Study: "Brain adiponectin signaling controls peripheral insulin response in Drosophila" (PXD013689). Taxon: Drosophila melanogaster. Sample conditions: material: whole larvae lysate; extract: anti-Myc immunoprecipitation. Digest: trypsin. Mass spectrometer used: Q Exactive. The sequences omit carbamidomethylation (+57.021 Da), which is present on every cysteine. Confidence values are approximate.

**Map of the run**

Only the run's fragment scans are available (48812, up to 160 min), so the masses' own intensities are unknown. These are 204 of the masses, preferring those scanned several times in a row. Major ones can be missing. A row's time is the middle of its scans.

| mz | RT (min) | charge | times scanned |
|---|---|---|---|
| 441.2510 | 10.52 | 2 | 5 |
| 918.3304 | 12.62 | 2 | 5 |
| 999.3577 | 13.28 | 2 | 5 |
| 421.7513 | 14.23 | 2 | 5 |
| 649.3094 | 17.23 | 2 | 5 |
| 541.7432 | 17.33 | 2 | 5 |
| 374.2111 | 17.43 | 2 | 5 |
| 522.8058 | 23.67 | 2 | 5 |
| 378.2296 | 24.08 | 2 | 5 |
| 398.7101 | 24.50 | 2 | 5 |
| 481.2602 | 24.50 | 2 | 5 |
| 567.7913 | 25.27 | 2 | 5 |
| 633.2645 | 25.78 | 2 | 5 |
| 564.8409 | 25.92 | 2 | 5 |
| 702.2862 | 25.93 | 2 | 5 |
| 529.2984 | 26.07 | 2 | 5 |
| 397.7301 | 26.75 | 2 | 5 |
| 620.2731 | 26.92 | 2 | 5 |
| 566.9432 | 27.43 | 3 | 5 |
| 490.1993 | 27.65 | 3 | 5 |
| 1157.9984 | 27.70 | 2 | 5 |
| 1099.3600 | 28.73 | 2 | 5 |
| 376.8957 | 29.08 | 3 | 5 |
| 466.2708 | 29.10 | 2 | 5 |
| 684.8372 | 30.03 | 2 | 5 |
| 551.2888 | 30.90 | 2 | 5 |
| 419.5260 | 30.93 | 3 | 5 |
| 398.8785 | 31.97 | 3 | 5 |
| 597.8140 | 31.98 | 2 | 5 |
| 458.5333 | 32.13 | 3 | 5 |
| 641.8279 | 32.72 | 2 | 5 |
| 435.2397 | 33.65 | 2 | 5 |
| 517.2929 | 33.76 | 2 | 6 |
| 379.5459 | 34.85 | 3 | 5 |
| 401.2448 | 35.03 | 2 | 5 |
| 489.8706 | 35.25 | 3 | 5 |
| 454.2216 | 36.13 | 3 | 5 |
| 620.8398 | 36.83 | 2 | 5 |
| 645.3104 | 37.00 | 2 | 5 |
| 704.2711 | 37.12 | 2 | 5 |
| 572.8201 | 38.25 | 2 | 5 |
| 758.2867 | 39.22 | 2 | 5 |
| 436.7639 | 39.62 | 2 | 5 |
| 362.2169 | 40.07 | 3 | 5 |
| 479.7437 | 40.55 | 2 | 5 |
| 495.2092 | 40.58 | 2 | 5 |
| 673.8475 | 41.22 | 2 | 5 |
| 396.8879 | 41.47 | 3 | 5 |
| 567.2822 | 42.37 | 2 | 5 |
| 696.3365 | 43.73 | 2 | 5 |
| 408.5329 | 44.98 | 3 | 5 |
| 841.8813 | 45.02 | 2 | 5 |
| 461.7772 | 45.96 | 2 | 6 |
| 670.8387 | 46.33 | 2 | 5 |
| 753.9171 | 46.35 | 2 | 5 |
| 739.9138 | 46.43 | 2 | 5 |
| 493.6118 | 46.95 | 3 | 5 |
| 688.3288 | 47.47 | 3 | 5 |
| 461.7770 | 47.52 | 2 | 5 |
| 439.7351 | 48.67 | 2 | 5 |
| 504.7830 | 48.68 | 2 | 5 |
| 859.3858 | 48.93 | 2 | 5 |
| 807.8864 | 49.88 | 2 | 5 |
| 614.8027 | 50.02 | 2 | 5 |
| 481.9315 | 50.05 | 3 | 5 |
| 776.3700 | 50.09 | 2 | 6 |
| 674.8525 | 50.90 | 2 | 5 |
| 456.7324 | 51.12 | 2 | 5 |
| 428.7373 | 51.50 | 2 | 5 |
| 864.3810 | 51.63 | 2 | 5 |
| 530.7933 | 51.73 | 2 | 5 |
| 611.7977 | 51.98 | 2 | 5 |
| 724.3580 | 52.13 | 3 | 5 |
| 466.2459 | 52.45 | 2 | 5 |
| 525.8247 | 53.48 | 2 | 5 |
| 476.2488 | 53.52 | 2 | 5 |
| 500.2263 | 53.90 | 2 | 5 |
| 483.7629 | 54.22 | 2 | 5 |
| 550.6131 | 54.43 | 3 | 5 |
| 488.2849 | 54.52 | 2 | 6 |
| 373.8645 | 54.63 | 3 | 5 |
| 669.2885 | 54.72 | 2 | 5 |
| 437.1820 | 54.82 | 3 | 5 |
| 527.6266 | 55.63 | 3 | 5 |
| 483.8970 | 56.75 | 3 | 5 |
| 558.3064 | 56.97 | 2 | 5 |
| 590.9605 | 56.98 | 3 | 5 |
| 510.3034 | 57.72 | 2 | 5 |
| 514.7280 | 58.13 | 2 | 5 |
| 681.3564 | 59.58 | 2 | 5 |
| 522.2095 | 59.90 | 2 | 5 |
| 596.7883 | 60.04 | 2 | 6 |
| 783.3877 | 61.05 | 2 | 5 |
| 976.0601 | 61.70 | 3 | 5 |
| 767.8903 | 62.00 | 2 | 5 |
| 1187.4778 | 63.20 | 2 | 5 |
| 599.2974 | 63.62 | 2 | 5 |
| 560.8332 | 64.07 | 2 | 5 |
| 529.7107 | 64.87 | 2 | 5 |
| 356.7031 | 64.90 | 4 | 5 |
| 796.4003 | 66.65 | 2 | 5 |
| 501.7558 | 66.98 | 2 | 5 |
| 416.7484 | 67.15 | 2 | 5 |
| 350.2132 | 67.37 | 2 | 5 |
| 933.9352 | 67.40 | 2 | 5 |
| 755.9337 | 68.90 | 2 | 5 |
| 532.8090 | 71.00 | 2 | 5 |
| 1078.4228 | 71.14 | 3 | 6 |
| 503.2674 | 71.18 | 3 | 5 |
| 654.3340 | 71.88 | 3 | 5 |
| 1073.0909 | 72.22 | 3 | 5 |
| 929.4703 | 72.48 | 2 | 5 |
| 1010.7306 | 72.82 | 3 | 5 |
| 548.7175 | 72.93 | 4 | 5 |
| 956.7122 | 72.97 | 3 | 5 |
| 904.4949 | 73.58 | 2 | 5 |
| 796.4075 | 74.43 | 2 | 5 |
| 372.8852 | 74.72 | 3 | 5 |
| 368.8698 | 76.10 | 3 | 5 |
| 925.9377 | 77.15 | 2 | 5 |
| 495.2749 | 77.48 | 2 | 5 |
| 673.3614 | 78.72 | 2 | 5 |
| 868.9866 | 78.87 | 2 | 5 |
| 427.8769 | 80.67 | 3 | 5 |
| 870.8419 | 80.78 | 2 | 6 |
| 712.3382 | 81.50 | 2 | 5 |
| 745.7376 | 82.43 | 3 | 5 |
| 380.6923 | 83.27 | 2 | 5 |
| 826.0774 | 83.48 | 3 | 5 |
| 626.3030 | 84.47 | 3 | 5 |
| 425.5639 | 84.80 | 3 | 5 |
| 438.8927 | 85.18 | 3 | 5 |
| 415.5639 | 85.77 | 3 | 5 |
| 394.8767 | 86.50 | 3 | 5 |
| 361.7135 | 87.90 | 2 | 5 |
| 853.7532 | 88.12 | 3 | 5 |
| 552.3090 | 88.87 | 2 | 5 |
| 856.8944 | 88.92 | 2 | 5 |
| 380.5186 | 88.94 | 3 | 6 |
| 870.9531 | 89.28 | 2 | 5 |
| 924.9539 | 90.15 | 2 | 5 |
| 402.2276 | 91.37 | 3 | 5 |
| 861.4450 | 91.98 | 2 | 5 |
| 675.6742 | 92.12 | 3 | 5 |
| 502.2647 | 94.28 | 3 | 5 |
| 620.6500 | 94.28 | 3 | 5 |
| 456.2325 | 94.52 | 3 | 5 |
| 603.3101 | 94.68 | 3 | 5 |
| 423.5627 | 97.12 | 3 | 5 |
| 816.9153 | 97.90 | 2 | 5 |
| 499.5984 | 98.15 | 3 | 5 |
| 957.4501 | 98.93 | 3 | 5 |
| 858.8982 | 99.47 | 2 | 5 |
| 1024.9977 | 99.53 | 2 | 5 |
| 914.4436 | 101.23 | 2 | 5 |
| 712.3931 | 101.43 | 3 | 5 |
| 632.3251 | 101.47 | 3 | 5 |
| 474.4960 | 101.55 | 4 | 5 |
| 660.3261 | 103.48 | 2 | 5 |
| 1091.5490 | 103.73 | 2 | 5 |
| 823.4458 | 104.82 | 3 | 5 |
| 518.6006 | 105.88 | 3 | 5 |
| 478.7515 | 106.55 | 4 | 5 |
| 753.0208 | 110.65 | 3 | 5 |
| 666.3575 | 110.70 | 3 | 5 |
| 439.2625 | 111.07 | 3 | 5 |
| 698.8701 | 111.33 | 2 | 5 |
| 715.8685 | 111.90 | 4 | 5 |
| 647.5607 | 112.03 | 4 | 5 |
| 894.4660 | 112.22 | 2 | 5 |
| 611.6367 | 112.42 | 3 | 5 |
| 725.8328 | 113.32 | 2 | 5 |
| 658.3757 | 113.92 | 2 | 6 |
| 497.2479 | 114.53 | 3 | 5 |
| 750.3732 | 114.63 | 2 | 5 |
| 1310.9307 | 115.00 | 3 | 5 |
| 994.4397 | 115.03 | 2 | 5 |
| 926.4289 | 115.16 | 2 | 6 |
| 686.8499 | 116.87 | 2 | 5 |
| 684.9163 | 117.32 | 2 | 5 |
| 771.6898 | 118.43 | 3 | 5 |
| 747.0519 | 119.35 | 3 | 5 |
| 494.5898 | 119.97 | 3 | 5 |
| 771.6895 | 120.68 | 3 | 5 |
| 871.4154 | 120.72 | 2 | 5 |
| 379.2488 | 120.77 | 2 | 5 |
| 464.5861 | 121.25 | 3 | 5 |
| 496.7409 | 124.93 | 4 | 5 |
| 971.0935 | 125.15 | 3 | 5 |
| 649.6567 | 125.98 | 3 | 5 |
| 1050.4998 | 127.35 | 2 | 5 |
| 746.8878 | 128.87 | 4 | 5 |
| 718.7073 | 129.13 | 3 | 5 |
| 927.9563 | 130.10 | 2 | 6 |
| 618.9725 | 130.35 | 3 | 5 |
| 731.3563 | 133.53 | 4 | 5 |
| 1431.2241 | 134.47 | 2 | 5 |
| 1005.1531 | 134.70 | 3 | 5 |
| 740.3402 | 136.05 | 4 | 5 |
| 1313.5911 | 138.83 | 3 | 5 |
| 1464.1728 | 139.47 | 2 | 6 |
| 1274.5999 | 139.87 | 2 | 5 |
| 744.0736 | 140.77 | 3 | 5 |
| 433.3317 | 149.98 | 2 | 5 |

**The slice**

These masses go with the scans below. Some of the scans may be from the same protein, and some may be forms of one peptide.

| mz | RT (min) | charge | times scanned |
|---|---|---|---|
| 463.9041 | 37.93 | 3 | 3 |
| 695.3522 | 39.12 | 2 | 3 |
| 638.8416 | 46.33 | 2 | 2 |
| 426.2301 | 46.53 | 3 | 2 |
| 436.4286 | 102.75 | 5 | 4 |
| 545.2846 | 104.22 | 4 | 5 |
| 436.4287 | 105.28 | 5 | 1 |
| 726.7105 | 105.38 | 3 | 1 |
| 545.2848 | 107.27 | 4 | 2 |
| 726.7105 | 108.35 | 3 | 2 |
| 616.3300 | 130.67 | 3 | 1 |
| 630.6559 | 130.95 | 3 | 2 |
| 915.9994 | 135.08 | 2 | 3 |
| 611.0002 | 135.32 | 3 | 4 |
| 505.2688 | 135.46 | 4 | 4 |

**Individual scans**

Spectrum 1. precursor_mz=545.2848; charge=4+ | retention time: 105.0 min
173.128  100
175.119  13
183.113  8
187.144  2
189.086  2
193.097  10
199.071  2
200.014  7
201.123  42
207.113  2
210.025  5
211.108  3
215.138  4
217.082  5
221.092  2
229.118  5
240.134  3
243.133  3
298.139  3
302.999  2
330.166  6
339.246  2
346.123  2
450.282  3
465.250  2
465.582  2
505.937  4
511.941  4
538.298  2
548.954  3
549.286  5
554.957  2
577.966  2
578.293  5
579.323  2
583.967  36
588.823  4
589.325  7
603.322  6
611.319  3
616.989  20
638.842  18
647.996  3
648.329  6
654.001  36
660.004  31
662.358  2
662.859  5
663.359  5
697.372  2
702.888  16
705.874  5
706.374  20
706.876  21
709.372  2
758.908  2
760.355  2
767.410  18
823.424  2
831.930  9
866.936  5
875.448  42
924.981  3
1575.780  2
Top candidate: SLEVSEEKANQRVEEFKR
Certainty: 99%
Annotated peaks:
173.128  100 [a2]
175.119  13 [y1]
183.113  8 [b2-H2O]
187.144  2 [unassigned]
189.086  2 [internal-SE-CO]
193.097  10 [unassigned]
199.071  2 [internal-SE-H2O]
200.014  7 [unassigned]
201.123  42 [b2]
207.113  2 [unassigned]
210.025  5 [unassigned]
211.108  3 [internal-EV-H2O]
215.138  4 [internal-LE-CO]
217.082  5 [internal-SE]
221.092  2 [unassigned]
229.118  5 [internal-EV]
240.134  3 [unassigned]
243.133  3 [internal-LE]
298.139  3 [unassigned]
302.999  2 [unassigned]
330.166  6 [b3]
339.246  2 [unassigned]
346.123  2 [internal-SEE]
450.282  3 [y3]
465.250  2 [unassigned]
465.582  2 [unassigned]
505.937  4 [unassigned]
511.941  4 [y12(3+)]
538.298  2 [unassigned]
548.954  3 [unassigned]
549.286  5 [unassigned]
554.957  2 [y13(3+)]
577.966  2 [unassigned]
578.293  5 [unassigned]
579.323  2 [y4]
583.967  36 [y14(3+)]
588.823  4 [unassigned]
589.325  7 [unassigned]
603.322  6 [y9(2+)]
611.319  3 [unassigned]
616.989  20 [y15(3+)]
638.842  18 [y10(2+)]
647.996  3 [unassigned]
648.329  6 [unassigned]
654.001  36 [unassigned]
660.004  31 [y16(3+)]
662.358  2 [unassigned]
662.859  5 [unassigned]
663.359  5 [unassigned]
697.372  2 [unassigned]
702.888  16 [y11(2+)]
705.874  5 [unassigned]
706.374  20 [unassigned]
706.876  21 [unassigned]
709.372  2 [unassigned]
758.908  2 [unassigned]
760.355  2 [unassigned]
767.410  18 [y12(2+)]
823.424  2 [y13-NH3(2+)]
831.930  9 [y13(2+)]
866.936  5 [y14-NH3(2+)]
875.448  42 [y14(2+)]
924.981  3 [y15(2+)]
1575.780  2 [unassigned]

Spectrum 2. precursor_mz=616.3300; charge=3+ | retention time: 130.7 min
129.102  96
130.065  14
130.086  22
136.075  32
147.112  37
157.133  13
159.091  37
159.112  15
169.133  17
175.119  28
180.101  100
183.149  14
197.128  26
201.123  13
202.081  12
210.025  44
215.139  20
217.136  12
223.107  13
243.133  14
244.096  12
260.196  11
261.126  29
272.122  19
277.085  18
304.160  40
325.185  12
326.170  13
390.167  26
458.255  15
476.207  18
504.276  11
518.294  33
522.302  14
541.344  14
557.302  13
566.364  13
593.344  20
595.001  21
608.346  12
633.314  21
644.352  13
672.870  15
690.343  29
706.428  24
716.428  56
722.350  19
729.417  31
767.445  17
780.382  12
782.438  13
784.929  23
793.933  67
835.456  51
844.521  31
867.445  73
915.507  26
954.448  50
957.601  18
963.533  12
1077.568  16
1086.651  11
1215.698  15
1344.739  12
Top candidate: IM(ox)ELEEELKVVGNSLK
Certainty: 99%
Annotated peaks:
129.102  96 [y1-H2O]
130.065  14 [unassigned]
130.086  22 [y1-NH3]
136.075  32 [unassigned]
147.112  37 [y1]
157.133  13 [unassigned]
159.091  37 [unassigned]
159.112  15 [unassigned]
169.133  17 [unassigned]
175.119  28 [unassigned]
180.101  100 [unassigned]
183.149  14 [unassigned]
197.128  26 [b2-CH4SO]
201.123  13 [unassigned]
202.081  12 [unassigned]
210.025  44 [unassigned]
215.139  20 [unassigned]
217.136  12 [unassigned]
223.107  13 [unassigned]
243.133  14 [unassigned]
244.096  12 [unassigned]
260.196  11 [y2]
261.126  29 [b2]
272.122  19 [unassigned]
277.085  18 [unassigned]
304.160  40 [unassigned]
325.185  12 [unassigned]
326.170  13 [b3-CH4SO]
390.167  26 [b3]
458.255  15 [unassigned]
476.207  18 [unassigned]
504.276  11 [unassigned]
518.294  33 [y5]
522.302  14 [unassigned]
541.344  14 [unassigned]
557.302  13 [unassigned]
566.364  13 [unassigned]
593.344  20 [unassigned]
595.001  21 [precursor-CH4SO(3+)]
608.346  12 [y11(2+)]
633.314  21 [unassigned]
644.352  13 [unassigned]
672.870  15 [y12(2+)]
690.343  29 [unassigned]
706.428  24 [unassigned]
716.428  56 [y7]
722.350  19 [unassigned]
729.417  31 [y13(2+)]
767.445  17 [unassigned]
780.382  12 [unassigned]
782.438  13 [unassigned]
784.929  23 [y14-H2O(2+)]
793.933  67 [y14(2+)]
835.456  51 [y15-CH4SO(2+)]
844.521  31 [y8]
867.445  73 [y15(2+)]
915.507  26 [unassigned]
954.448  50 [unassigned]
957.601  18 [y9]
963.533  12 [unassigned]
1077.568  16 [unassigned]
1086.651  11 [y10]
1215.698  15 [y11]
1344.739  12 [y12]

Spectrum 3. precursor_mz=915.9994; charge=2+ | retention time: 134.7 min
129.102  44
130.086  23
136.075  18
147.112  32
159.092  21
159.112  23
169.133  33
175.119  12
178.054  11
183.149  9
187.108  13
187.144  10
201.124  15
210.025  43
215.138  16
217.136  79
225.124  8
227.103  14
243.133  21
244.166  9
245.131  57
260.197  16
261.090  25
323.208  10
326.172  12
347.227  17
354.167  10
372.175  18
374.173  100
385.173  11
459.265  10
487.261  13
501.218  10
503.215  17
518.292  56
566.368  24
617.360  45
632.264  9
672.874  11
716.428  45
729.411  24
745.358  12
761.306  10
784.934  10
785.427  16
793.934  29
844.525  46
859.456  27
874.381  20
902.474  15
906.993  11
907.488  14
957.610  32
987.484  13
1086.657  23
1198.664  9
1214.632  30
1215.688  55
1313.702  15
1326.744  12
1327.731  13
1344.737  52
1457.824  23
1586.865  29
Compared with scan 2, the neutral mass is about 15.98 Da lighter. The peaks in common include that scan's y8, y9, y10, y11, y12, y12(2+), y13(2+) and y14(2+). Moved by the same mass, divided by the ion's charge: scan 2's b3 to 374.173, y15(2+) to 859.456.
Top candidate: IMELEEELKVVGNSLK
Certainty: 99%
Annotated peaks:
129.102  44 [y1-H2O]
130.086  23 [y1-NH3]
136.075  18 [unassigned]
147.112  32 [y1]
159.092  21 [unassigned]
159.112  23 [unassigned]
169.133  33 [unassigned]
175.119  12 [unassigned]
178.054  11 [unassigned]
183.149  9 [unassigned]
187.108  13 [unassigned]
187.144  10 [unassigned]
201.124  15 [internal-SL]
210.025  43 [unassigned]
215.138  16 [internal-EL-CO]
217.136  79 [a2]
225.124  8 [internal-EL-H2O]
227.103  14 [unassigned]
243.133  21 [internal-EL]
244.166  9 [unassigned]
245.131  57 [b2]
260.197  16 [y2]
261.090  25 [internal-ME]
323.208  10 [unassigned]
326.172  12 [unassigned]
347.227  17 [y3]
354.167  10 [internal-ELE-H2O]
372.175  18 [internal-ELE]
374.173  100 [b3]
385.173  11 [unassigned]
459.265  10 [a4]
487.261  13 [b4]
501.218  10 [internal-ELEE]
503.215  17 [internal-MELE]
518.292  56 [y5]
566.368  24 [unassigned]
617.360  45 [y6]
632.264  9 [unassigned]
672.874  11 [y12(2+)]
716.428  45 [y7]
729.411  24 [y13(2+)]
745.358  12 [unassigned]
761.306  10 [unassigned]
784.934  10 [y14-H2O(2+)]
785.427  16 [y14-NH3(2+)]
793.934  29 [y14(2+)]
844.525  46 [y8]
859.456  27 [y15(2+)]
874.381  20 [b7]
902.474  15 [unassigned]
906.993  11 [precursor-H2O(2+)]
907.488  14 [precursor-NH3(2+)]
957.610  32 [y9]
987.484  13 [b8]
1086.657  23 [y10]
1198.664  9 [y11-NH3]
1214.632  30 [b10]
1215.688  55 [y11]
1313.702  15 [b11]
1326.744  12 [y12-H2O]
1327.731  13 [y12-NH3]
1344.737  52 [y12]
1457.824  23 [y13]
1586.865  29 [y14]

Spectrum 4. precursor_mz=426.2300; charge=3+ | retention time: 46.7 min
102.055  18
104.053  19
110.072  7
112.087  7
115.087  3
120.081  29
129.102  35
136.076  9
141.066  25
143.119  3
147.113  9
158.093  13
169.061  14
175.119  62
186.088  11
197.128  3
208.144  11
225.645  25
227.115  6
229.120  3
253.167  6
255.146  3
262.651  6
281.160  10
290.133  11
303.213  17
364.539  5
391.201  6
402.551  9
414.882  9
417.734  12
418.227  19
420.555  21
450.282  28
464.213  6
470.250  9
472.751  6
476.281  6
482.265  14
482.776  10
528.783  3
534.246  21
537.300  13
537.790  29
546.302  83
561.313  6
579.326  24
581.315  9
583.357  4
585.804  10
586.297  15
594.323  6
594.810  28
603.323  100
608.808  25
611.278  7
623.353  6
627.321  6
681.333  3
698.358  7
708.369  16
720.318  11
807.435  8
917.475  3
Against scan 1, this peptide measures about 901.44 Da lighter. Shared peaks include that scan's y1, y3, y4 and y9(2+).
Top candidate: ANQRVEEFKR
Certainty: 99%
Annotated peaks:
102.055  18 [immonium E]
104.053  19 [unassigned]
110.072  7 [unassigned]
112.087  7 [immonium R-NH3]
115.087  3 [unassigned]
120.081  29 [immonium F]
129.102  35 [unassigned]
136.076  9 [unassigned]
141.066  25 [unassigned]
143.119  3 [unassigned]
147.113  9 [unassigned]
158.093  13 [a2]
169.061  14 [b2-NH3]
175.119  62 [y1]
186.088  11 [b2]
197.128  3 [unassigned]
208.144  11 [unassigned]
225.645  25 [y3(2+)]
227.115  6 [b4-NH3(2+)]
229.120  3 [internal-VE]
253.167  6 [unassigned]
255.146  3 [unassigned]
262.651  6 [unassigned]
281.160  10 [y4-H2O(2+)]
290.133  11 [unassigned]
303.213  17 [y2]
364.539  5 [y8(3+)]
391.201  6 [unassigned]
402.551  9 [y9(3+)]
414.882  9 [unassigned]
417.734  12 [unassigned]
418.227  19 [unassigned]
420.555  21 [precursor-NH3(3+)]
450.282  28 [y3]
464.213  6 [unassigned]
470.250  9 [b4]
472.751  6 [unassigned]
476.281  6 [unassigned]
482.265  14 [unassigned]
482.776  10 [unassigned]
528.783  3 [unassigned]
534.246  21 [unassigned]
537.300  13 [y8-H2O(2+)]
537.790  29 [y8-NH3(2+)]
546.302  83 [y8(2+)]
561.313  6 [y4-H2O]
579.326  24 [y4]
581.315  9 [unassigned]
583.357  4 [unassigned]
585.804  10 [unassigned]
586.297  15 [unassigned]
594.323  6 [y9-H2O(2+)]
594.810  28 [y9-NH3(2+)]
603.323  100 [y9(2+)]
608.808  25 [unassigned]
611.278  7 [unassigned]
623.353  6 [unassigned]
627.321  6 [unassigned]
681.333  3 [b6-NH3]
698.358  7 [b6]
708.369  16 [y5]
720.318  11 [unassigned]
807.435  8 [y6]
917.475  3 [unassigned]

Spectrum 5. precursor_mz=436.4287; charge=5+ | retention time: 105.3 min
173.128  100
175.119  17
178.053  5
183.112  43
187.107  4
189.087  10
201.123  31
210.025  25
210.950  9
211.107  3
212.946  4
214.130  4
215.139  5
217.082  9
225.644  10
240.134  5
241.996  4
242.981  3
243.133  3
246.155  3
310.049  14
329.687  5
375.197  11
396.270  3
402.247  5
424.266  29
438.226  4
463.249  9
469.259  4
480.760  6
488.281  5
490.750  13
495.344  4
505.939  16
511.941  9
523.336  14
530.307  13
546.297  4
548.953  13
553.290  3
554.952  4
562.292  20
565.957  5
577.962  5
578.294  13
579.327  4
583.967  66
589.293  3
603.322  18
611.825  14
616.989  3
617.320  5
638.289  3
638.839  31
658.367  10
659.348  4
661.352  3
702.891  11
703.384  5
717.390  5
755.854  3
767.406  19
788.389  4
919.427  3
Same neutral mass as scan 1, at another charge and at about the same time. The peaks in common include that scan's y9(2+), y10(2+), y11(2+), y12(2+), y12(3+), y13(3+), y14(3+) and y15(3+).
Top candidate: SLEVSEEKANQRVEEFKR
Certainty: 99%
Annotated peaks:
173.128  100 [a2]
175.119  17 [y1]
178.053  5 [unassigned]
183.112  43 [b2-H2O]
187.107  4 [internal-VS]
189.087  10 [internal-SE-CO]
201.123  31 [b2]
210.025  25 [unassigned]
210.950  9 [unassigned]
211.107  3 [unassigned]
212.946  4 [unassigned]
214.130  4 [unassigned]
215.139  5 [internal-LE-CO]
217.082  9 [internal-SE]
225.644  10 [y3(2+)]
240.134  5 [unassigned]
241.996  4 [unassigned]
242.981  3 [unassigned]
243.133  3 [internal-LE]
246.155  3 [unassigned]
310.049  14 [unassigned]
329.687  5 [unassigned]
375.197  11 [unassigned]
396.270  3 [unassigned]
402.247  5 [unassigned]
424.266  29 [unassigned]
438.226  4 [unassigned]
463.249  9 [unassigned]
469.259  4 [unassigned]
480.760  6 [unassigned]
488.281  5 [unassigned]
490.750  13 [unassigned]
495.344  4 [unassigned]
505.939  16 [unassigned]
511.941  9 [y12(3+)]
523.336  14 [unassigned]
530.307  13 [unassigned]
546.297  4 [y8(2+)]
548.953  13 [unassigned]
553.290  3 [unassigned]
554.952  4 [y13(3+)]
562.292  20 [y4-NH3]
565.957  5 [unassigned]
577.962  5 [unassigned]
578.294  13 [unassigned]
579.327  4 [y4]
583.967  66 [y14(3+)]
589.293  3 [unassigned]
603.322  18 [y9(2+)]
611.825  14 [unassigned]
616.989  3 [y15(3+)]
617.320  5 [y15(3+) M+1]
638.289  3 [unassigned]
638.839  31 [y10(2+)]
658.367  10 [unassigned]
659.348  4 [unassigned]
661.352  3 [unassigned]
702.891  11 [y11(2+)]
703.384  5 [unassigned]
717.390  5 [unassigned]
755.854  3 [unassigned]
767.406  19 [y12(2+)]
788.389  4 [unassigned]
919.427  3 [unassigned]

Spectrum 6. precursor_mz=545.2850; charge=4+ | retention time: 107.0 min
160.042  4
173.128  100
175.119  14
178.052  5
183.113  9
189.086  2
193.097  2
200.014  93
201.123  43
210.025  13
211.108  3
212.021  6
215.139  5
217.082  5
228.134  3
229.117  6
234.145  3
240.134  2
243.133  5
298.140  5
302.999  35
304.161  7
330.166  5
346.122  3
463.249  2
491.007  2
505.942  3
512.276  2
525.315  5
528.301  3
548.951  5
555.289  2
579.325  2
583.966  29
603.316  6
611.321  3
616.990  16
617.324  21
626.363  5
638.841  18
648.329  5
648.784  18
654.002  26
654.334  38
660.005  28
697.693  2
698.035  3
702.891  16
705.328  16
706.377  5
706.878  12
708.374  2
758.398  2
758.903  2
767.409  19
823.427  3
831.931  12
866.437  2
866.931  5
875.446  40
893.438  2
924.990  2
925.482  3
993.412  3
Same precursor as scan 1, but 2 min later. Recurring here: that scan's y10(2+), y11(2+), y12(2+), y13(2+), y14(2+), y14(3+), y15(3+) and y16(3+).
Top candidate: SLEVSEEKANQRVEEFKR
Certainty: 99%
Annotated peaks:
160.042  4 [unassigned]
173.128  100 [a2]
175.119  14 [y1]
178.052  5 [unassigned]
183.113  9 [b2-H2O]
189.086  2 [internal-SE-CO]
193.097  2 [unassigned]
200.014  93 [unassigned]
201.123  43 [b2]
210.025  13 [unassigned]
211.108  3 [internal-EV-H2O]
212.021  6 [unassigned]
215.139  5 [internal-LE-CO]
217.082  5 [internal-SE]
228.134  3 [unassigned]
229.117  6 [internal-EV]
234.145  3 [unassigned]
240.134  2 [unassigned]
243.133  5 [internal-LE]
298.140  5 [unassigned]
302.999  35 [unassigned]
304.161  7 [unassigned]
330.166  5 [b3]
346.122  3 [internal-SEE]
463.249  2 [unassigned]
491.007  2 [unassigned]
505.942  3 [unassigned]
512.276  2 [unassigned]
525.315  5 [unassigned]
528.301  3 [unassigned]
548.951  5 [unassigned]
555.289  2 [unassigned]
579.325  2 [y4]
583.966  29 [y14(3+)]
603.316  6 [unassigned]
611.321  3 [unassigned]
616.990  16 [y15(3+)]
617.324  21 [y15(3+) M+1]
626.363  5 [unassigned]
638.841  18 [y10(2+)]
648.329  5 [unassigned]
648.784  18 [unassigned]
654.002  26 [unassigned]
654.334  38 [unassigned]
660.005  28 [y16(3+)]
697.693  2 [y17(3+)]
698.035  3 [unassigned]
702.891  16 [y11(2+)]
705.328  16 [unassigned]
706.377  5 [unassigned]
706.878  12 [unassigned]
708.374  2 [y5]
758.398  2 [y12-H2O(2+)]
758.903  2 [y12-NH3(2+)]
767.409  19 [y12(2+)]
823.427  3 [unassigned]
831.931  12 [y13(2+)]
866.437  2 [y14-H2O(2+)]
866.931  5 [y14-NH3(2+)]
875.446  40 [y14(2+)]
893.438  2 [unassigned]
924.990  2 [unassigned]
925.482  3 [unassigned]
993.412  3 [unassigned]

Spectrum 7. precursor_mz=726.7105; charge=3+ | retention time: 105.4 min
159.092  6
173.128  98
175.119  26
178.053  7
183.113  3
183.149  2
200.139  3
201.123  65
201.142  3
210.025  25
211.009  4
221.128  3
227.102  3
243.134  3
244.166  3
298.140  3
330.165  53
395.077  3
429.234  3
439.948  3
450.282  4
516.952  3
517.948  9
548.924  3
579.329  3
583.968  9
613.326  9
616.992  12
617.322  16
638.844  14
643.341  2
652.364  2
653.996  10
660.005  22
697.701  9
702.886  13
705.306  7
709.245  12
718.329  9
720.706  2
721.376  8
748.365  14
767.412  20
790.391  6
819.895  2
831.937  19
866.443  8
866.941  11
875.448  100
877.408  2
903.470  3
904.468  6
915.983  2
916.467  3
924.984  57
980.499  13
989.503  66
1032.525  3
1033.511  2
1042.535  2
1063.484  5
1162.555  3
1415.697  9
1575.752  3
The same neutral mass as scan 1, at another charge and at about the same time. The peaks in common include that scan's y10(2+), y11(2+), y12(2+), y13(2+), y14(2+), y15(2+), y15(3+) and y16(3+).
Top candidate: SLEVSEEKANQRVEEFKR
Certainty: 99%
Annotated peaks:
159.092  6 [unassigned]
173.128  98 [a2]
175.119  26 [y1]
178.053  7 [unassigned]
183.113  3 [b2-H2O]
183.149  2 [unassigned]
200.139  3 [internal-KA]
201.123  65 [b2]
201.142  3 [unassigned]
210.025  25 [unassigned]
211.009  4 [unassigned]
221.128  3 [unassigned]
227.102  3 [unassigned]
243.134  3 [internal-LE]
244.166  3 [unassigned]
298.140  3 [unassigned]
330.165  53 [b3]
395.077  3 [unassigned]
429.234  3 [b4]
439.948  3 [unassigned]
450.282  4 [y3]
516.952  3 [unassigned]
517.948  9 [unassigned]
548.924  3 [unassigned]
579.329  3 [y4]
583.968  9 [unassigned]
613.326  9 [unassigned]
616.992  12 [y15(3+)]
617.322  16 [y15(3+) M+1]
638.844  14 [y10(2+)]
643.341  2 [unassigned]
652.364  2 [unassigned]
653.996  10 [unassigned]
660.005  22 [y16(3+)]
697.701  9 [y17(3+)]
702.886  13 [y11(2+)]
705.306  7 [unassigned]
709.245  12 [unassigned]
718.329  9 [unassigned]
720.706  2 [precursor-H2O(3+)]
721.376  8 [unassigned]
748.365  14 [unassigned]
767.412  20 [y12(2+)]
790.391  6 [unassigned]
819.895  2 [unassigned]
831.937  19 [y13(2+)]
866.443  8 [y14-H2O(2+)]
866.941  11 [y14-NH3(2+)]
875.448  100 [y14(2+)]
877.408  2 [unassigned]
903.470  3 [unassigned]
904.468  6 [unassigned]
915.983  2 [y15-H2O(2+)]
916.467  3 [y15-NH3(2+)]
924.984  57 [y15(2+)]
980.499  13 [y16-H2O(2+)]
989.503  66 [y16(2+)]
1032.525  3 [unassigned]
1033.511  2 [unassigned]
1042.535  2 [unassigned]
1063.484  5 [unassigned]
1162.555  3 [unassigned]
1415.697  9 [unassigned]
1575.752  3 [unassigned]

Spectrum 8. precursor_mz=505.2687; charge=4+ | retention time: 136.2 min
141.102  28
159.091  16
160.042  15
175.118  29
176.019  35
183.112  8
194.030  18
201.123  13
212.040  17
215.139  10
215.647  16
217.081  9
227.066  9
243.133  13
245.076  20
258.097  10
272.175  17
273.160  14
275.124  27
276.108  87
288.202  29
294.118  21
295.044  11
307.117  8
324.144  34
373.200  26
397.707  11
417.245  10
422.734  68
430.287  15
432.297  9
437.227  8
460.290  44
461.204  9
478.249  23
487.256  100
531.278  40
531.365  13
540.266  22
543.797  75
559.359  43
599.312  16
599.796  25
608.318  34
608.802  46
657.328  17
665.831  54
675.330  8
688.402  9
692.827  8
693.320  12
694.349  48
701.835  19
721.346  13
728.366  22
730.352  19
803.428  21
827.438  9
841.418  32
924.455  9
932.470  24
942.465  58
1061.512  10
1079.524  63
Top candidate: KLAFVEDELEVAEDRVR
Certainty: 99%
Annotated peaks:
141.102  28 [unassigned]
159.091  16 [unassigned]
160.042  15 [unassigned]
175.118  29 [y1]
176.019  35 [unassigned]
183.112  8 [unassigned]
194.030  18 [unassigned]
201.123  13 [unassigned]
212.040  17 [unassigned]
215.139  10 [internal-EL-CO]
215.647  16 [y3(2+)]
217.081  9 [internal-ED-CO]
227.066  9 [internal-ED-H2O]
243.133  13 [internal-EL]
245.076  20 [internal-ED]
258.097  10 [unassigned]
272.175  17 [unassigned]
273.160  14 [y4(2+)]
275.124  27 [unassigned]
276.108  87 [unassigned]
288.202  29 [unassigned]
294.118  21 [unassigned]
295.044  11 [unassigned]
307.117  8 [unassigned]
324.144  34 [unassigned]
373.200  26 [y6(2+)]
397.707  11 [unassigned]
417.245  10 [unassigned]
422.734  68 [y7(2+)]
430.287  15 [y3]
432.297  9 [a4]
437.227  8 [unassigned]
460.290  44 [b4]
461.204  9 [unassigned]
478.249  23 [y8-H2O(2+)]
487.256  100 [y8(2+)]
531.278  40 [unassigned]
531.365  13 [a5]
540.266  22 [unassigned]
543.797  75 [y9(2+)]
559.359  43 [b5]
599.312  16 [y10-H2O(2+)]
599.796  25 [unassigned]
608.318  34 [y10(2+)]
608.802  46 [unassigned]
657.328  17 [y5-NH3]
665.831  54 [y11(2+)]
675.330  8 [unassigned]
688.402  9 [b6]
692.827  8 [unassigned]
693.320  12 [unassigned]
694.349  48 [unassigned]
701.835  19 [unassigned]
721.346  13 [y12-H2O(2+)]
728.366  22 [y6-NH3]
730.352  19 [y12(2+)]
803.428  21 [b7]
827.438  9 [y7-NH3]
841.418  32 [unassigned]
924.455  9 [unassigned]
932.470  24 [b8]
942.465  58 [unassigned]
1061.512  10 [unassigned]
1079.524  63 [unassigned]

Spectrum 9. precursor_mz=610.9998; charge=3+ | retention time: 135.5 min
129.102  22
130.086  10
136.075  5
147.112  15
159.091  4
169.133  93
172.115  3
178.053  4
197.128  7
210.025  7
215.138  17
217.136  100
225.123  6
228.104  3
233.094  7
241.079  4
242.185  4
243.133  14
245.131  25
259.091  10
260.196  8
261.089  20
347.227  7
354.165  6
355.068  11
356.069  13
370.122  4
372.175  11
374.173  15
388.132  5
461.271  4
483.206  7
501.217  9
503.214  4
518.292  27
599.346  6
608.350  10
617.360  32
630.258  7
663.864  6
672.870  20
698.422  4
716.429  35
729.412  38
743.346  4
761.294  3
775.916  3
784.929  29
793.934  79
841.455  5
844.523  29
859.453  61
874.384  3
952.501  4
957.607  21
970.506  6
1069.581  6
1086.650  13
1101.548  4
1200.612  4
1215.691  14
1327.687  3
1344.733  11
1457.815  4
Same neutral mass as scan 3, at another charge. The peaks in common include scan 3's y10, y11, y12, y12(2+), y13, y13(2+), y14(2+) and y15(2+).
Top candidate: IMELEEELKVVGNSLK
Certainty: 99%
Annotated peaks:
129.102  22 [y1-H2O]
130.086  10 [y1-NH3]
136.075  5 [unassigned]
147.112  15 [y1]
159.091  4 [unassigned]
169.133  93 [unassigned]
172.115  3 [unassigned]
178.053  4 [unassigned]
197.128  7 [unassigned]
210.025  7 [unassigned]
215.138  17 [internal-EL-CO]
217.136  100 [a2]
225.123  6 [internal-EL-H2O]
228.104  3 [unassigned]
233.094  7 [internal-ME-CO]
241.079  4 [internal-EE-H2O]
242.185  4 [y2-H2O]
243.133  14 [internal-EL]
245.131  25 [b2]
259.091  10 [internal-EE]
260.196  8 [y2]
261.089  20 [internal-ME]
347.227  7 [y3]
354.165  6 [internal-ELE-H2O]
355.068  11 [unassigned]
356.069  13 [unassigned]
370.122  4 [internal-EEE-H2O]
372.175  11 [internal-ELE]
374.173  15 [b3]
388.132  5 [internal-EEE]
461.271  4 [y4]
483.206  7 [unassigned]
501.217  9 [internal-ELEE]
503.214  4 [internal-MELE]
518.292  27 [y5]
599.346  6 [y6-H2O]
608.350  10 [y11(2+)]
617.360  32 [y6]
630.258  7 [unassigned]
663.864  6 [y12-H2O(2+)]
672.870  20 [y12(2+)]
698.422  4 [y7-H2O]
716.429  35 [y7]
729.412  38 [y13(2+)]
743.346  4 [unassigned]
761.294  3 [unassigned]
775.916  3 [unassigned]
784.929  29 [y14-H2O(2+)]
793.934  79 [y14(2+)]
841.455  5 [unassigned]
844.523  29 [y8]
859.453  61 [y15(2+)]
874.384  3 [b7]
952.501  4 [unassigned]
957.607  21 [y9]
970.506  6 [unassigned]
1069.581  6 [unassigned]
1086.650  13 [y10]
1101.548  4 [unassigned]
1200.612  4 [unassigned]
1215.691  14 [y11]
1327.687  3 [unassigned]
1344.733  11 [y12]
1457.815  4 [y13]

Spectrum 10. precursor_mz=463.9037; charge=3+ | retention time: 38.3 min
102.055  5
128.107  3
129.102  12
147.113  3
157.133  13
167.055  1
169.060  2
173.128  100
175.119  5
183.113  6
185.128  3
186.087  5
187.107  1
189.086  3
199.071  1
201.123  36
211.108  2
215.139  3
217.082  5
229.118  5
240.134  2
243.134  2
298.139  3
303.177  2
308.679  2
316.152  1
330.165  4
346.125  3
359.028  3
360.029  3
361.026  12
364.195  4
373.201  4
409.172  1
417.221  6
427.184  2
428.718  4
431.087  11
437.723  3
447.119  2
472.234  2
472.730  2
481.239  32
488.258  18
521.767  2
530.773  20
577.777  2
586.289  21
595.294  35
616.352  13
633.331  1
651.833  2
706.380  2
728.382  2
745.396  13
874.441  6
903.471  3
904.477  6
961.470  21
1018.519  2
Relative to scan 5, the neutral mass is about 788.42 Da lighter. Shared peaks include scan 5's b2 and y1. Shifted by that mass, divided by the ion's charge: that scan's y11(2+) to 308.679 (y5(2+) here), y12(2+) to 373.201 (y6(2+) here).
Top candidate: SLEVSEEKANQR
Certainty: 99%
Annotated peaks:
102.055  5 [immonium E]
128.107  3 [unassigned]
129.102  12 [unassigned]
147.113  3 [unassigned]
157.133  13 [unassigned]
167.055  1 [unassigned]
169.060  2 [unassigned]
173.128  100 [a2]
175.119  5 [y1]
183.113  6 [b2-H2O]
185.128  3 [unassigned]
186.087  5 [internal-AN]
187.107  1 [internal-VS]
189.086  3 [internal-SE-CO]
199.071  1 [internal-SE-H2O]
201.123  36 [b2]
211.108  2 [internal-EV-H2O]
215.139  3 [internal-LE-CO]
217.082  5 [internal-SE]
229.118  5 [internal-EV]
240.134  2 [unassigned]
243.134  2 [internal-LE]
298.139  3 [internal-EVS-H2O]
303.177  2 [y2]
308.679  2 [y5(2+)]
316.152  1 [internal-EVS]
330.165  4 [b3]
346.125  3 [internal-SEE]
359.028  3 [unassigned]
360.029  3 [unassigned]
361.026  12 [unassigned]
364.195  4 [y6-H2O(2+)]
373.201  4 [y6(2+)]
409.172  1 [unassigned]
417.221  6 [y3]
427.184  2 [unassigned]
428.718  4 [y7-H2O(2+)]
431.087  11 [unassigned]
437.723  3 [y7(2+)]
447.119  2 [unassigned]
472.234  2 [y8-H2O(2+)]
472.730  2 [y8-NH3(2+)]
481.239  32 [y8(2+)]
488.258  18 [y4]
521.767  2 [y9-H2O(2+)]
530.773  20 [y9(2+)]
577.777  2 [unassigned]
586.289  21 [y10-H2O(2+)]
595.294  35 [y10(2+)]
616.352  13 [y5]
633.331  1 [unassigned]
651.833  2 [y11(2+)]
706.380  2 [unassigned]
728.382  2 [unassigned]
745.396  13 [y6]
874.441  6 [y7]
903.471  3 [unassigned]
904.477  6 [unassigned]
961.470  21 [y8]
1018.519  2 [unassigned]

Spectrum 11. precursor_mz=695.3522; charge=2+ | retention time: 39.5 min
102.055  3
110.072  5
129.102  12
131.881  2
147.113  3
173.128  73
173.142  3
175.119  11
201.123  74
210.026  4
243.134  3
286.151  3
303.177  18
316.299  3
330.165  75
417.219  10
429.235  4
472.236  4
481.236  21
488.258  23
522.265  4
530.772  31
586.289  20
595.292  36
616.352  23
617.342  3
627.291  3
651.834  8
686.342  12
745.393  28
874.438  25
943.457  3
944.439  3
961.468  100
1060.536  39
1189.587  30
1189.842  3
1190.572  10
The same neutral mass as scan 10, at another charge. Recurring here: that scan's y5, y6, y7, y8, y8(2+), y9(2+), y10(2+) and y11(2+).
Top candidate: SLEVSEEKANQR
Certainty: 99%
Annotated peaks:
102.055  3 [immonium E]
110.072  5 [unassigned]
129.102  12 [unassigned]
131.881  2 [unassigned]
147.113  3 [unassigned]
173.128  73 [a2]
173.142  3 [unassigned]
175.119  11 [y1]
201.123  74 [b2]
210.026  4 [unassigned]
243.134  3 [internal-LE]
286.151  3 [y2-NH3]
303.177  18 [y2]
316.299  3 [unassigned]
330.165  75 [b3]
417.219  10 [y3]
429.235  4 [b4]
472.236  4 [y8-H2O(2+)]
481.236  21 [y8(2+)]
488.258  23 [y4]
522.265  4 [unassigned]
530.772  31 [y9(2+)]
586.289  20 [y10-H2O(2+)]
595.292  36 [y10(2+)]
616.352  23 [y5]
617.342  3 [unassigned]
627.291  3 [b6-H2O]
651.834  8 [y11(2+)]
686.342  12 [precursor-H2O(2+)]
745.393  28 [y6]
874.438  25 [y7]
943.457  3 [y8-H2O]
944.439  3 [y8-NH3]
961.468  100 [y8]
1060.536  39 [y9]
1189.587  30 [y10]
1189.842  3 [unassigned]
1190.572  10 [unassigned]

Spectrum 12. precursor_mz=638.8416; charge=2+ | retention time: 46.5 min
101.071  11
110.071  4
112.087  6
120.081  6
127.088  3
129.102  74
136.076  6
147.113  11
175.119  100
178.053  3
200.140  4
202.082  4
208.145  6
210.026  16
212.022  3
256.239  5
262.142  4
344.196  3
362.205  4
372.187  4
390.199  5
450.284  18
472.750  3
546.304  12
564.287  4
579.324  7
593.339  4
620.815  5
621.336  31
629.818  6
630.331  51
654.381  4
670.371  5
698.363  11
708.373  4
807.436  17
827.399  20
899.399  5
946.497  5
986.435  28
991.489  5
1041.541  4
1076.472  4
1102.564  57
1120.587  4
Same neutral mass as scan 4, in a different charge state and at about the same time. Shared peaks include that scan's b6, y1, y3, y4, y5, y6 and y8(2+).
Top candidate: ANQRVEEFKR
Certainty: 99%
Annotated peaks:
101.071  11 [immonium Q]
110.071  4 [unassigned]
112.087  6 [immonium R-NH3]
120.081  6 [immonium F]
127.088  3 [unassigned]
129.102  74 [unassigned]
136.076  6 [unassigned]
147.113  11 [unassigned]
175.119  100 [y1]
178.053  3 [unassigned]
200.140  4 [unassigned]
202.082  4 [unassigned]
208.145  6 [unassigned]
210.026  16 [unassigned]
212.022  3 [unassigned]
256.239  5 [unassigned]
262.142  4 [unassigned]
344.196  3 [unassigned]
362.205  4 [unassigned]
372.187  4 [unassigned]
390.199  5 [unassigned]
450.284  18 [y3]
472.750  3 [unassigned]
546.304  12 [y8(2+)]
564.287  4 [unassigned]
579.324  7 [y4]
593.339  4 [unassigned]
620.815  5 [unassigned]
621.336  31 [unassigned]
629.818  6 [unassigned]
630.331  51 [precursor-NH3(2+)]
654.381  4 [unassigned]
670.371  5 [unassigned]
698.363  11 [b6]
708.373  4 [y5]
807.436  17 [y6]
827.399  20 [b7]
899.399  5 [unassigned]
946.497  5 [y7-NH3]
986.435  28 [unassigned]
991.489  5 [unassigned]
1041.541  4 [unassigned]
1076.472  4 [unassigned]
1102.564  57 [b9]
1120.587  4 [unassigned]

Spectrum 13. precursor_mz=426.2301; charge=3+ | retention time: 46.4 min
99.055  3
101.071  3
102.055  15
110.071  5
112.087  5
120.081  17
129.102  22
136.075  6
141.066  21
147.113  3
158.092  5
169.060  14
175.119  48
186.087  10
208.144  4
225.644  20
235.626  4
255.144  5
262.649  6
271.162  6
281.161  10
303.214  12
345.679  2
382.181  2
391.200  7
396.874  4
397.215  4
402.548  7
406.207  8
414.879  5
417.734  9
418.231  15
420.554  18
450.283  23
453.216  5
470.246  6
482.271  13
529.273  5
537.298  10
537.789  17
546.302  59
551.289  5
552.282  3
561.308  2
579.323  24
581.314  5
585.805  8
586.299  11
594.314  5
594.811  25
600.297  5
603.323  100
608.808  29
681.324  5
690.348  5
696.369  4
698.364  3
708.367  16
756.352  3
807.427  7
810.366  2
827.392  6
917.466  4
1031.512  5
The same neutral mass as scan 12, in a different charge state and at about the same time. The peaks in common include that scan's b6, b7, y1, y3, y4, y5, y6 and y8(2+).
Top candidate: ANQRVEEFKR
Certainty: 99%
Annotated peaks:
99.055  3 [unassigned]
101.071  3 [immonium Q]
102.055  15 [immonium E]
110.071  5 [unassigned]
112.087  5 [immonium R-NH3]
120.081  17 [immonium F]
129.102  22 [unassigned]
136.075  6 [unassigned]
141.066  21 [unassigned]
147.113  3 [unassigned]
158.092  5 [a2]
169.060  14 [b2-NH3]
175.119  48 [y1]
186.087  10 [b2]
208.144  4 [unassigned]
225.644  20 [y3(2+)]
235.626  4 [b4(2+)]
255.144  5 [unassigned]
262.649  6 [unassigned]
271.162  6 [unassigned]
281.161  10 [y4-H2O(2+)]
303.214  12 [y2]
345.679  2 [y5-H2O(2+)]
382.181  2 [unassigned]
391.200  7 [unassigned]
396.874  4 [unassigned]
397.215  4 [unassigned]
402.548  7 [y9(3+)]
406.207  8 [unassigned]
414.879  5 [unassigned]
417.734  9 [unassigned]
418.231  15 [unassigned]
420.554  18 [precursor-NH3(3+)]
450.283  23 [y3]
453.216  5 [b4-NH3]
470.246  6 [b4]
482.271  13 [y7(2+)]
529.273  5 [unassigned]
537.298  10 [y8-H2O(2+)]
537.789  17 [y8-NH3(2+)]
546.302  59 [y8(2+)]
551.289  5 [unassigned]
552.282  3 [b5-NH3]
561.308  2 [y4-H2O]
579.323  24 [y4]
581.314  5 [unassigned]
585.805  8 [unassigned]
586.299  11 [unassigned]
594.314  5 [y9-H2O(2+)]
594.811  25 [y9-NH3(2+)]
600.297  5 [unassigned]
603.323  100 [y9(2+)]
608.808  29 [unassigned]
681.324  5 [b6-NH3]
690.348  5 [y5-H2O]
696.369  4 [unassigned]
698.364  3 [b6]
708.367  16 [y5]
756.352  3 [unassigned]
807.427  7 [y6]
810.366  2 [b7-NH3]
827.392  6 [b7]
917.466  4 [unassigned]
1031.512  5 [unassigned]

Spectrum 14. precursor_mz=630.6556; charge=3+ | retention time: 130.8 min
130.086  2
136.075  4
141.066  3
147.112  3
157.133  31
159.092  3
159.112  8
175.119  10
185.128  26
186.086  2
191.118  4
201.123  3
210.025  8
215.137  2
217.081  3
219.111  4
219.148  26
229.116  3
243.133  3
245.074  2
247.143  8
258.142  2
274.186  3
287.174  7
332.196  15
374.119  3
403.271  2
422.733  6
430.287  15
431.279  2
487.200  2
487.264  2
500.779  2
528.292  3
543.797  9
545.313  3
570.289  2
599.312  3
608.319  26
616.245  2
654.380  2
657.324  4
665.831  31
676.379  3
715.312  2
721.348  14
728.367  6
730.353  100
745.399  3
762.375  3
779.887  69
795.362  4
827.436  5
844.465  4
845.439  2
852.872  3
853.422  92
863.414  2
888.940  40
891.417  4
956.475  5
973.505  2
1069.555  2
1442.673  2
Against scan 8, this peptide measures about 128.10 Da lighter. Recurring here: that scan's y1, y3, y7(2+), y9(2+), y10(2+), y11(2+) and y12(2+). Moved by the same mass: scan 8's b4 to 332.196 (b3 here).
Top candidate: LAFVEDELEVAEDRVR
Certainty: 99%
Annotated peaks:
130.086  2 [unassigned]
136.075  4 [unassigned]
141.066  3 [unassigned]
147.112  3 [unassigned]
157.133  31 [a2]
159.092  3 [unassigned]
159.112  8 [unassigned]
175.119  10 [y1]
185.128  26 [b2]
186.086  2 [unassigned]
191.118  4 [internal-AF-CO]
201.123  3 [internal-VE-CO]
210.025  8 [unassigned]
215.137  2 [internal-EL-CO]
217.081  3 [internal-ED-CO]
219.111  4 [internal-AF]
219.148  26 [internal-FV-CO]
229.116  3 [internal-VE]
243.133  3 [internal-EL]
245.074  2 [internal-ED]
247.143  8 [internal-FV]
258.142  2 [unassigned]
274.186  3 [y2]
287.174  7 [unassigned]
332.196  15 [b3]
374.119  3 [internal-EDE]
403.271  2 [unassigned]
422.733  6 [y7(2+)]
430.287  15 [y3]
431.279  2 [unassigned]
487.200  2 [internal-EDEL]
487.264  2 [unassigned]
500.779  2 [unassigned]
528.292  3 [y4-NH3]
543.797  9 [y9(2+)]
545.313  3 [y4]
570.289  2 [unassigned]
599.312  3 [y10-H2O(2+)]
608.319  26 [y10(2+)]
616.245  2 [unassigned]
654.380  2 [unassigned]
657.324  4 [b6-H2O]
665.831  31 [y11(2+)]
676.379  3 [unassigned]
715.312  2 [unassigned]
721.348  14 [y12-H2O(2+)]
728.367  6 [y6-NH3]
730.353  100 [y12(2+)]
745.399  3 [y6]
762.375  3 [unassigned]
779.887  69 [y13(2+)]
795.362  4 [unassigned]
827.436  5 [y7-NH3]
844.465  4 [y7]
845.439  2 [unassigned]
852.872  3 [unassigned]
853.422  92 [y14(2+)]
863.414  2 [unassigned]
888.940  40 [y15(2+)]
891.417  4 [unassigned]
956.475  5 [y8-NH3]
973.505  2 [y8]
1069.555  2 [y9-NH3]
1442.673  2 [b13-H2O]

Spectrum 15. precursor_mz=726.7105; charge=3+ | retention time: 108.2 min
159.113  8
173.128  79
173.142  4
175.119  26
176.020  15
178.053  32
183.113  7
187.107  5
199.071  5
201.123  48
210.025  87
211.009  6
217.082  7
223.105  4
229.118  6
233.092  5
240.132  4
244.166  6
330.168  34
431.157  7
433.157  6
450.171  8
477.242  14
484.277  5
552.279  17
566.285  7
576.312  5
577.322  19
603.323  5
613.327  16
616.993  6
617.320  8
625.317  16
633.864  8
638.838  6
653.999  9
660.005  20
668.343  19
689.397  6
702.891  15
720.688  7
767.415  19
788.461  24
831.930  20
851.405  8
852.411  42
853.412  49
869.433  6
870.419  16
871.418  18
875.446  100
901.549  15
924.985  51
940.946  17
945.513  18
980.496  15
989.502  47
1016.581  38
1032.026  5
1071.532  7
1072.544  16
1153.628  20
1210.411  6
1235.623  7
The same precursor as scan 7, but 3 min later. Recurring here: that scan's y11(2+), y12(2+), y13(2+), y14(2+), y15(2+), y15(3+), y16(2+) and y16(3+).
Top candidate: SLEVSEEKANQRVEEFKR
Certainty: 99%
Annotated peaks:
159.113  8 [unassigned]
173.128  79 [a2]
173.142  4 [unassigned]
175.119  26 [y1]
176.020  15 [unassigned]
178.053  32 [unassigned]
183.113  7 [b2-H2O]
187.107  5 [unassigned]
199.071  5 [internal-SE-H2O]
201.123  48 [b2]
210.025  87 [unassigned]
211.009  6 [unassigned]
217.082  7 [internal-SE]
223.105  4 [unassigned]
229.118  6 [internal-EV]
233.092  5 [unassigned]
240.132  4 [unassigned]
244.166  6 [unassigned]
330.168  34 [b3]
431.157  7 [unassigned]
433.157  6 [unassigned]
450.171  8 [unassigned]
477.242  14 [unassigned]
484.277  5 [unassigned]
552.279  17 [unassigned]
566.285  7 [unassigned]
576.312  5 [unassigned]
577.322  19 [unassigned]
603.323  5 [y9(2+)]
613.327  16 [unassigned]
616.993  6 [y15(3+)]
617.320  8 [unassigned]
625.317  16 [unassigned]
633.864  8 [unassigned]
638.838  6 [y10(2+)]
653.999  9 [unassigned]
660.005  20 [y16(3+)]
668.343  19 [unassigned]
689.397  6 [unassigned]
702.891  15 [y11(2+)]
720.688  7 [unassigned]
767.415  19 [y12(2+)]
788.461  24 [unassigned]
831.930  20 [y13(2+)]
851.405  8 [unassigned]
852.411  42 [unassigned]
853.412  49 [unassigned]
869.433  6 [unassigned]
870.419  16 [unassigned]
871.418  18 [unassigned]
875.446  100 [y14(2+)]
901.549  15 [unassigned]
924.985  51 [y15(2+)]
940.946  17 [unassigned]
945.513  18 [unassigned]
980.496  15 [y16-H2O(2+)]
989.502  47 [y16(2+)]
1016.581  38 [unassigned]
1032.026  5 [unassigned]
1071.532  7 [unassigned]
1072.544  16 [unassigned]
1153.628  20 [unassigned]
1210.411  6 [unassigned]
1235.623  7 [unassigned]
Apparently also in the isolation window: SVIHDIVLVGGSTR [z=2] - b2 187.107, y5 477.242, b5 552.279, y6 576.312, y7 689.397, y8 788.461, y9 901.549, y11 1153.628

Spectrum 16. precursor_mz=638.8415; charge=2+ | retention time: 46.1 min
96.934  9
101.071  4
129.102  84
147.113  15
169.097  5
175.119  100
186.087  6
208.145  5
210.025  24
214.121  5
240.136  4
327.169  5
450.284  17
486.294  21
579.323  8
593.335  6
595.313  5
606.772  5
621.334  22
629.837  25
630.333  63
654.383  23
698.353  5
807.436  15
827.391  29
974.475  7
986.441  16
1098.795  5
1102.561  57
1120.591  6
The same neutral mass as scan 13, in a different charge state and at about the same time. Shared peaks include scan 13's b2, b6, b7, y1, y3, y4 and y6.
Top candidate: ANQRVEEFKR
Certainty: 99%
Annotated peaks:
96.934  9 [unassigned]
101.071  4 [immonium Q]
129.102  84 [unassigned]
147.113  15 [unassigned]
169.097  5 [unassigned]
175.119  100 [y1]
186.087  6 [b2]
208.145  5 [unassigned]
210.025  24 [unassigned]
214.121  5 [unassigned]
240.136  4 [unassigned]
327.169  5 [unassigned]
450.284  17 [y3]
486.294  21 [unassigned]
579.323  8 [y4]
593.335  6 [unassigned]
595.313  5 [unassigned]
606.772  5 [unassigned]
621.334  22 [unassigned]
629.837  25 [precursor-H2O(2+)]
630.333  63 [precursor-NH3(2+)]
654.383  23 [unassigned]
698.353  5 [b6]
807.436  15 [y6]
827.391  29 [b7]
974.475  7 [b8]
986.441  16 [unassigned]
1098.795  5 [unassigned]
1102.561  57 [b9]
1120.591  6 [unassigned]

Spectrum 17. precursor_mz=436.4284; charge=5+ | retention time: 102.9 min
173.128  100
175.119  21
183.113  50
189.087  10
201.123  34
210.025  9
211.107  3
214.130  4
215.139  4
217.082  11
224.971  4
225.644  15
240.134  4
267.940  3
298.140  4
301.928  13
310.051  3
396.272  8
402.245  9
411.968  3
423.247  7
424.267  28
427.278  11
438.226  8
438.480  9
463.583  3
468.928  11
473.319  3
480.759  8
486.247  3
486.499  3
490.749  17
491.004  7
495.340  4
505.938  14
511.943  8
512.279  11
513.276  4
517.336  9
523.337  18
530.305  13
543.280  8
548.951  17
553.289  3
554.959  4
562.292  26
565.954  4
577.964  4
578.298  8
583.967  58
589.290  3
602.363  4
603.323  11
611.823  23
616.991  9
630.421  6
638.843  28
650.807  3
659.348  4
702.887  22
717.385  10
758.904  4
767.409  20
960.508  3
Same precursor as scan 5, but 2 min earlier. The peaks in common include scan 5's y9(2+), y10(2+), y11(2+), y12(2+), y12(3+), y13(3+), y14(3+) and y15(3+).
Top candidate: SLEVSEEKANQRVEEFKR
Certainty: 99%
Annotated peaks:
173.128  100 [a2]
175.119  21 [y1]
183.113  50 [b2-H2O]
189.087  10 [internal-SE-CO]
201.123  34 [b2]
210.025  9 [unassigned]
211.107  3 [unassigned]
214.130  4 [unassigned]
215.139  4 [unassigned]
217.082  11 [internal-SE]
224.971  4 [unassigned]
225.644  15 [y3(2+)]
240.134  4 [unassigned]
267.940  3 [unassigned]
298.140  4 [unassigned]
301.928  13 [unassigned]
310.051  3 [unassigned]
396.272  8 [unassigned]
402.245  9 [unassigned]
411.968  3 [unassigned]
423.247  7 [unassigned]
424.267  28 [unassigned]
427.278  11 [unassigned]
438.226  8 [unassigned]
438.480  9 [unassigned]
463.583  3 [unassigned]
468.928  11 [y11(3+)]
473.319  3 [unassigned]
480.759  8 [unassigned]
486.247  3 [unassigned]
486.499  3 [unassigned]
490.749  17 [unassigned]
491.004  7 [unassigned]
495.340  4 [unassigned]
505.938  14 [unassigned]
511.943  8 [y12(3+)]
512.279  11 [y12(3+) M+1]
513.276  4 [internal-QRVE]
517.336  9 [unassigned]
523.337  18 [unassigned]
530.305  13 [unassigned]
543.280  8 [unassigned]
548.951  17 [unassigned]
553.289  3 [unassigned]
554.959  4 [y13(3+)]
562.292  26 [unassigned]
565.954  4 [unassigned]
577.964  4 [unassigned]
578.298  8 [unassigned]
583.967  58 [y14(3+)]
589.290  3 [unassigned]
602.363  4 [unassigned]
603.323  11 [y9(2+)]
611.823  23 [unassigned]
616.991  9 [y15(3+)]
630.421  6 [unassigned]
638.843  28 [y10(2+)]
650.807  3 [unassigned]
659.348  4 [unassigned]
702.887  22 [y11(2+)]
717.385  10 [unassigned]
758.904  4 [y12-NH3(2+)]
767.409  20 [y12(2+)]
960.508  3 [unassigned]
Apparently also in the isolation window: RGPLVVYDKDEGLRK [z=4] - b2 214.130, b4 424.267, y4 473.319, b5 523.337, y5 602.363, y6 717.385, y8 960.508

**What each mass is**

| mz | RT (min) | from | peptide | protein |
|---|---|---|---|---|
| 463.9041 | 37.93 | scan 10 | SLEVSEEKANQR | Tm2 (or a close relative) |
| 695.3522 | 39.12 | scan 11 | SLEVSEEKANQR | Tm2 (or a close relative) |
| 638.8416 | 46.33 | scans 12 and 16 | ANQRVEEFKR | Tm2 |
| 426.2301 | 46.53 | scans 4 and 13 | ANQRVEEFKR | Tm2 |
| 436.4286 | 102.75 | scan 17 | SLEVSEEKANQRVEEFKR | Tm2 |
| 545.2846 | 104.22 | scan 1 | SLEVSEEKANQRVEEFKR | Tm2 |
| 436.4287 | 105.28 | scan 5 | SLEVSEEKANQRVEEFKR | Tm2 |
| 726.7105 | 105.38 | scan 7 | SLEVSEEKANQRVEEFKR | Tm2 |
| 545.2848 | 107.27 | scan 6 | SLEVSEEKANQRVEEFKR | Tm2 |
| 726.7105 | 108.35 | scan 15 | SLEVSEEKANQRVEEFKR | Tm2 |
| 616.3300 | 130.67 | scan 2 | IM(ox)ELEEELKVVGNSLK | Tm2 |
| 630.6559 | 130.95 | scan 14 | LAFVEDELEVAEDRVR | Tm2 |
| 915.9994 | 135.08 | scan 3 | IMELEEELKVVGNSLK | Tm2 |
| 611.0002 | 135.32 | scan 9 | IMELEEELKVVGNSLK | Tm2 |
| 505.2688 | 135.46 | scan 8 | KLAFVEDELEVAEDRVR | Tm2 |

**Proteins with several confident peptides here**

- Scans 1, 2, 3, 4, 5, 6, 7, 8, 9, 10, 11, 12, 13, 14, 15, 16 and 17: 6 peptides of Tropomyosin-2 (Tm2, P09491). These scans cover residues 168-184 and 190-223 of its 284 residues. 1 of the peptides could also come from a close relative.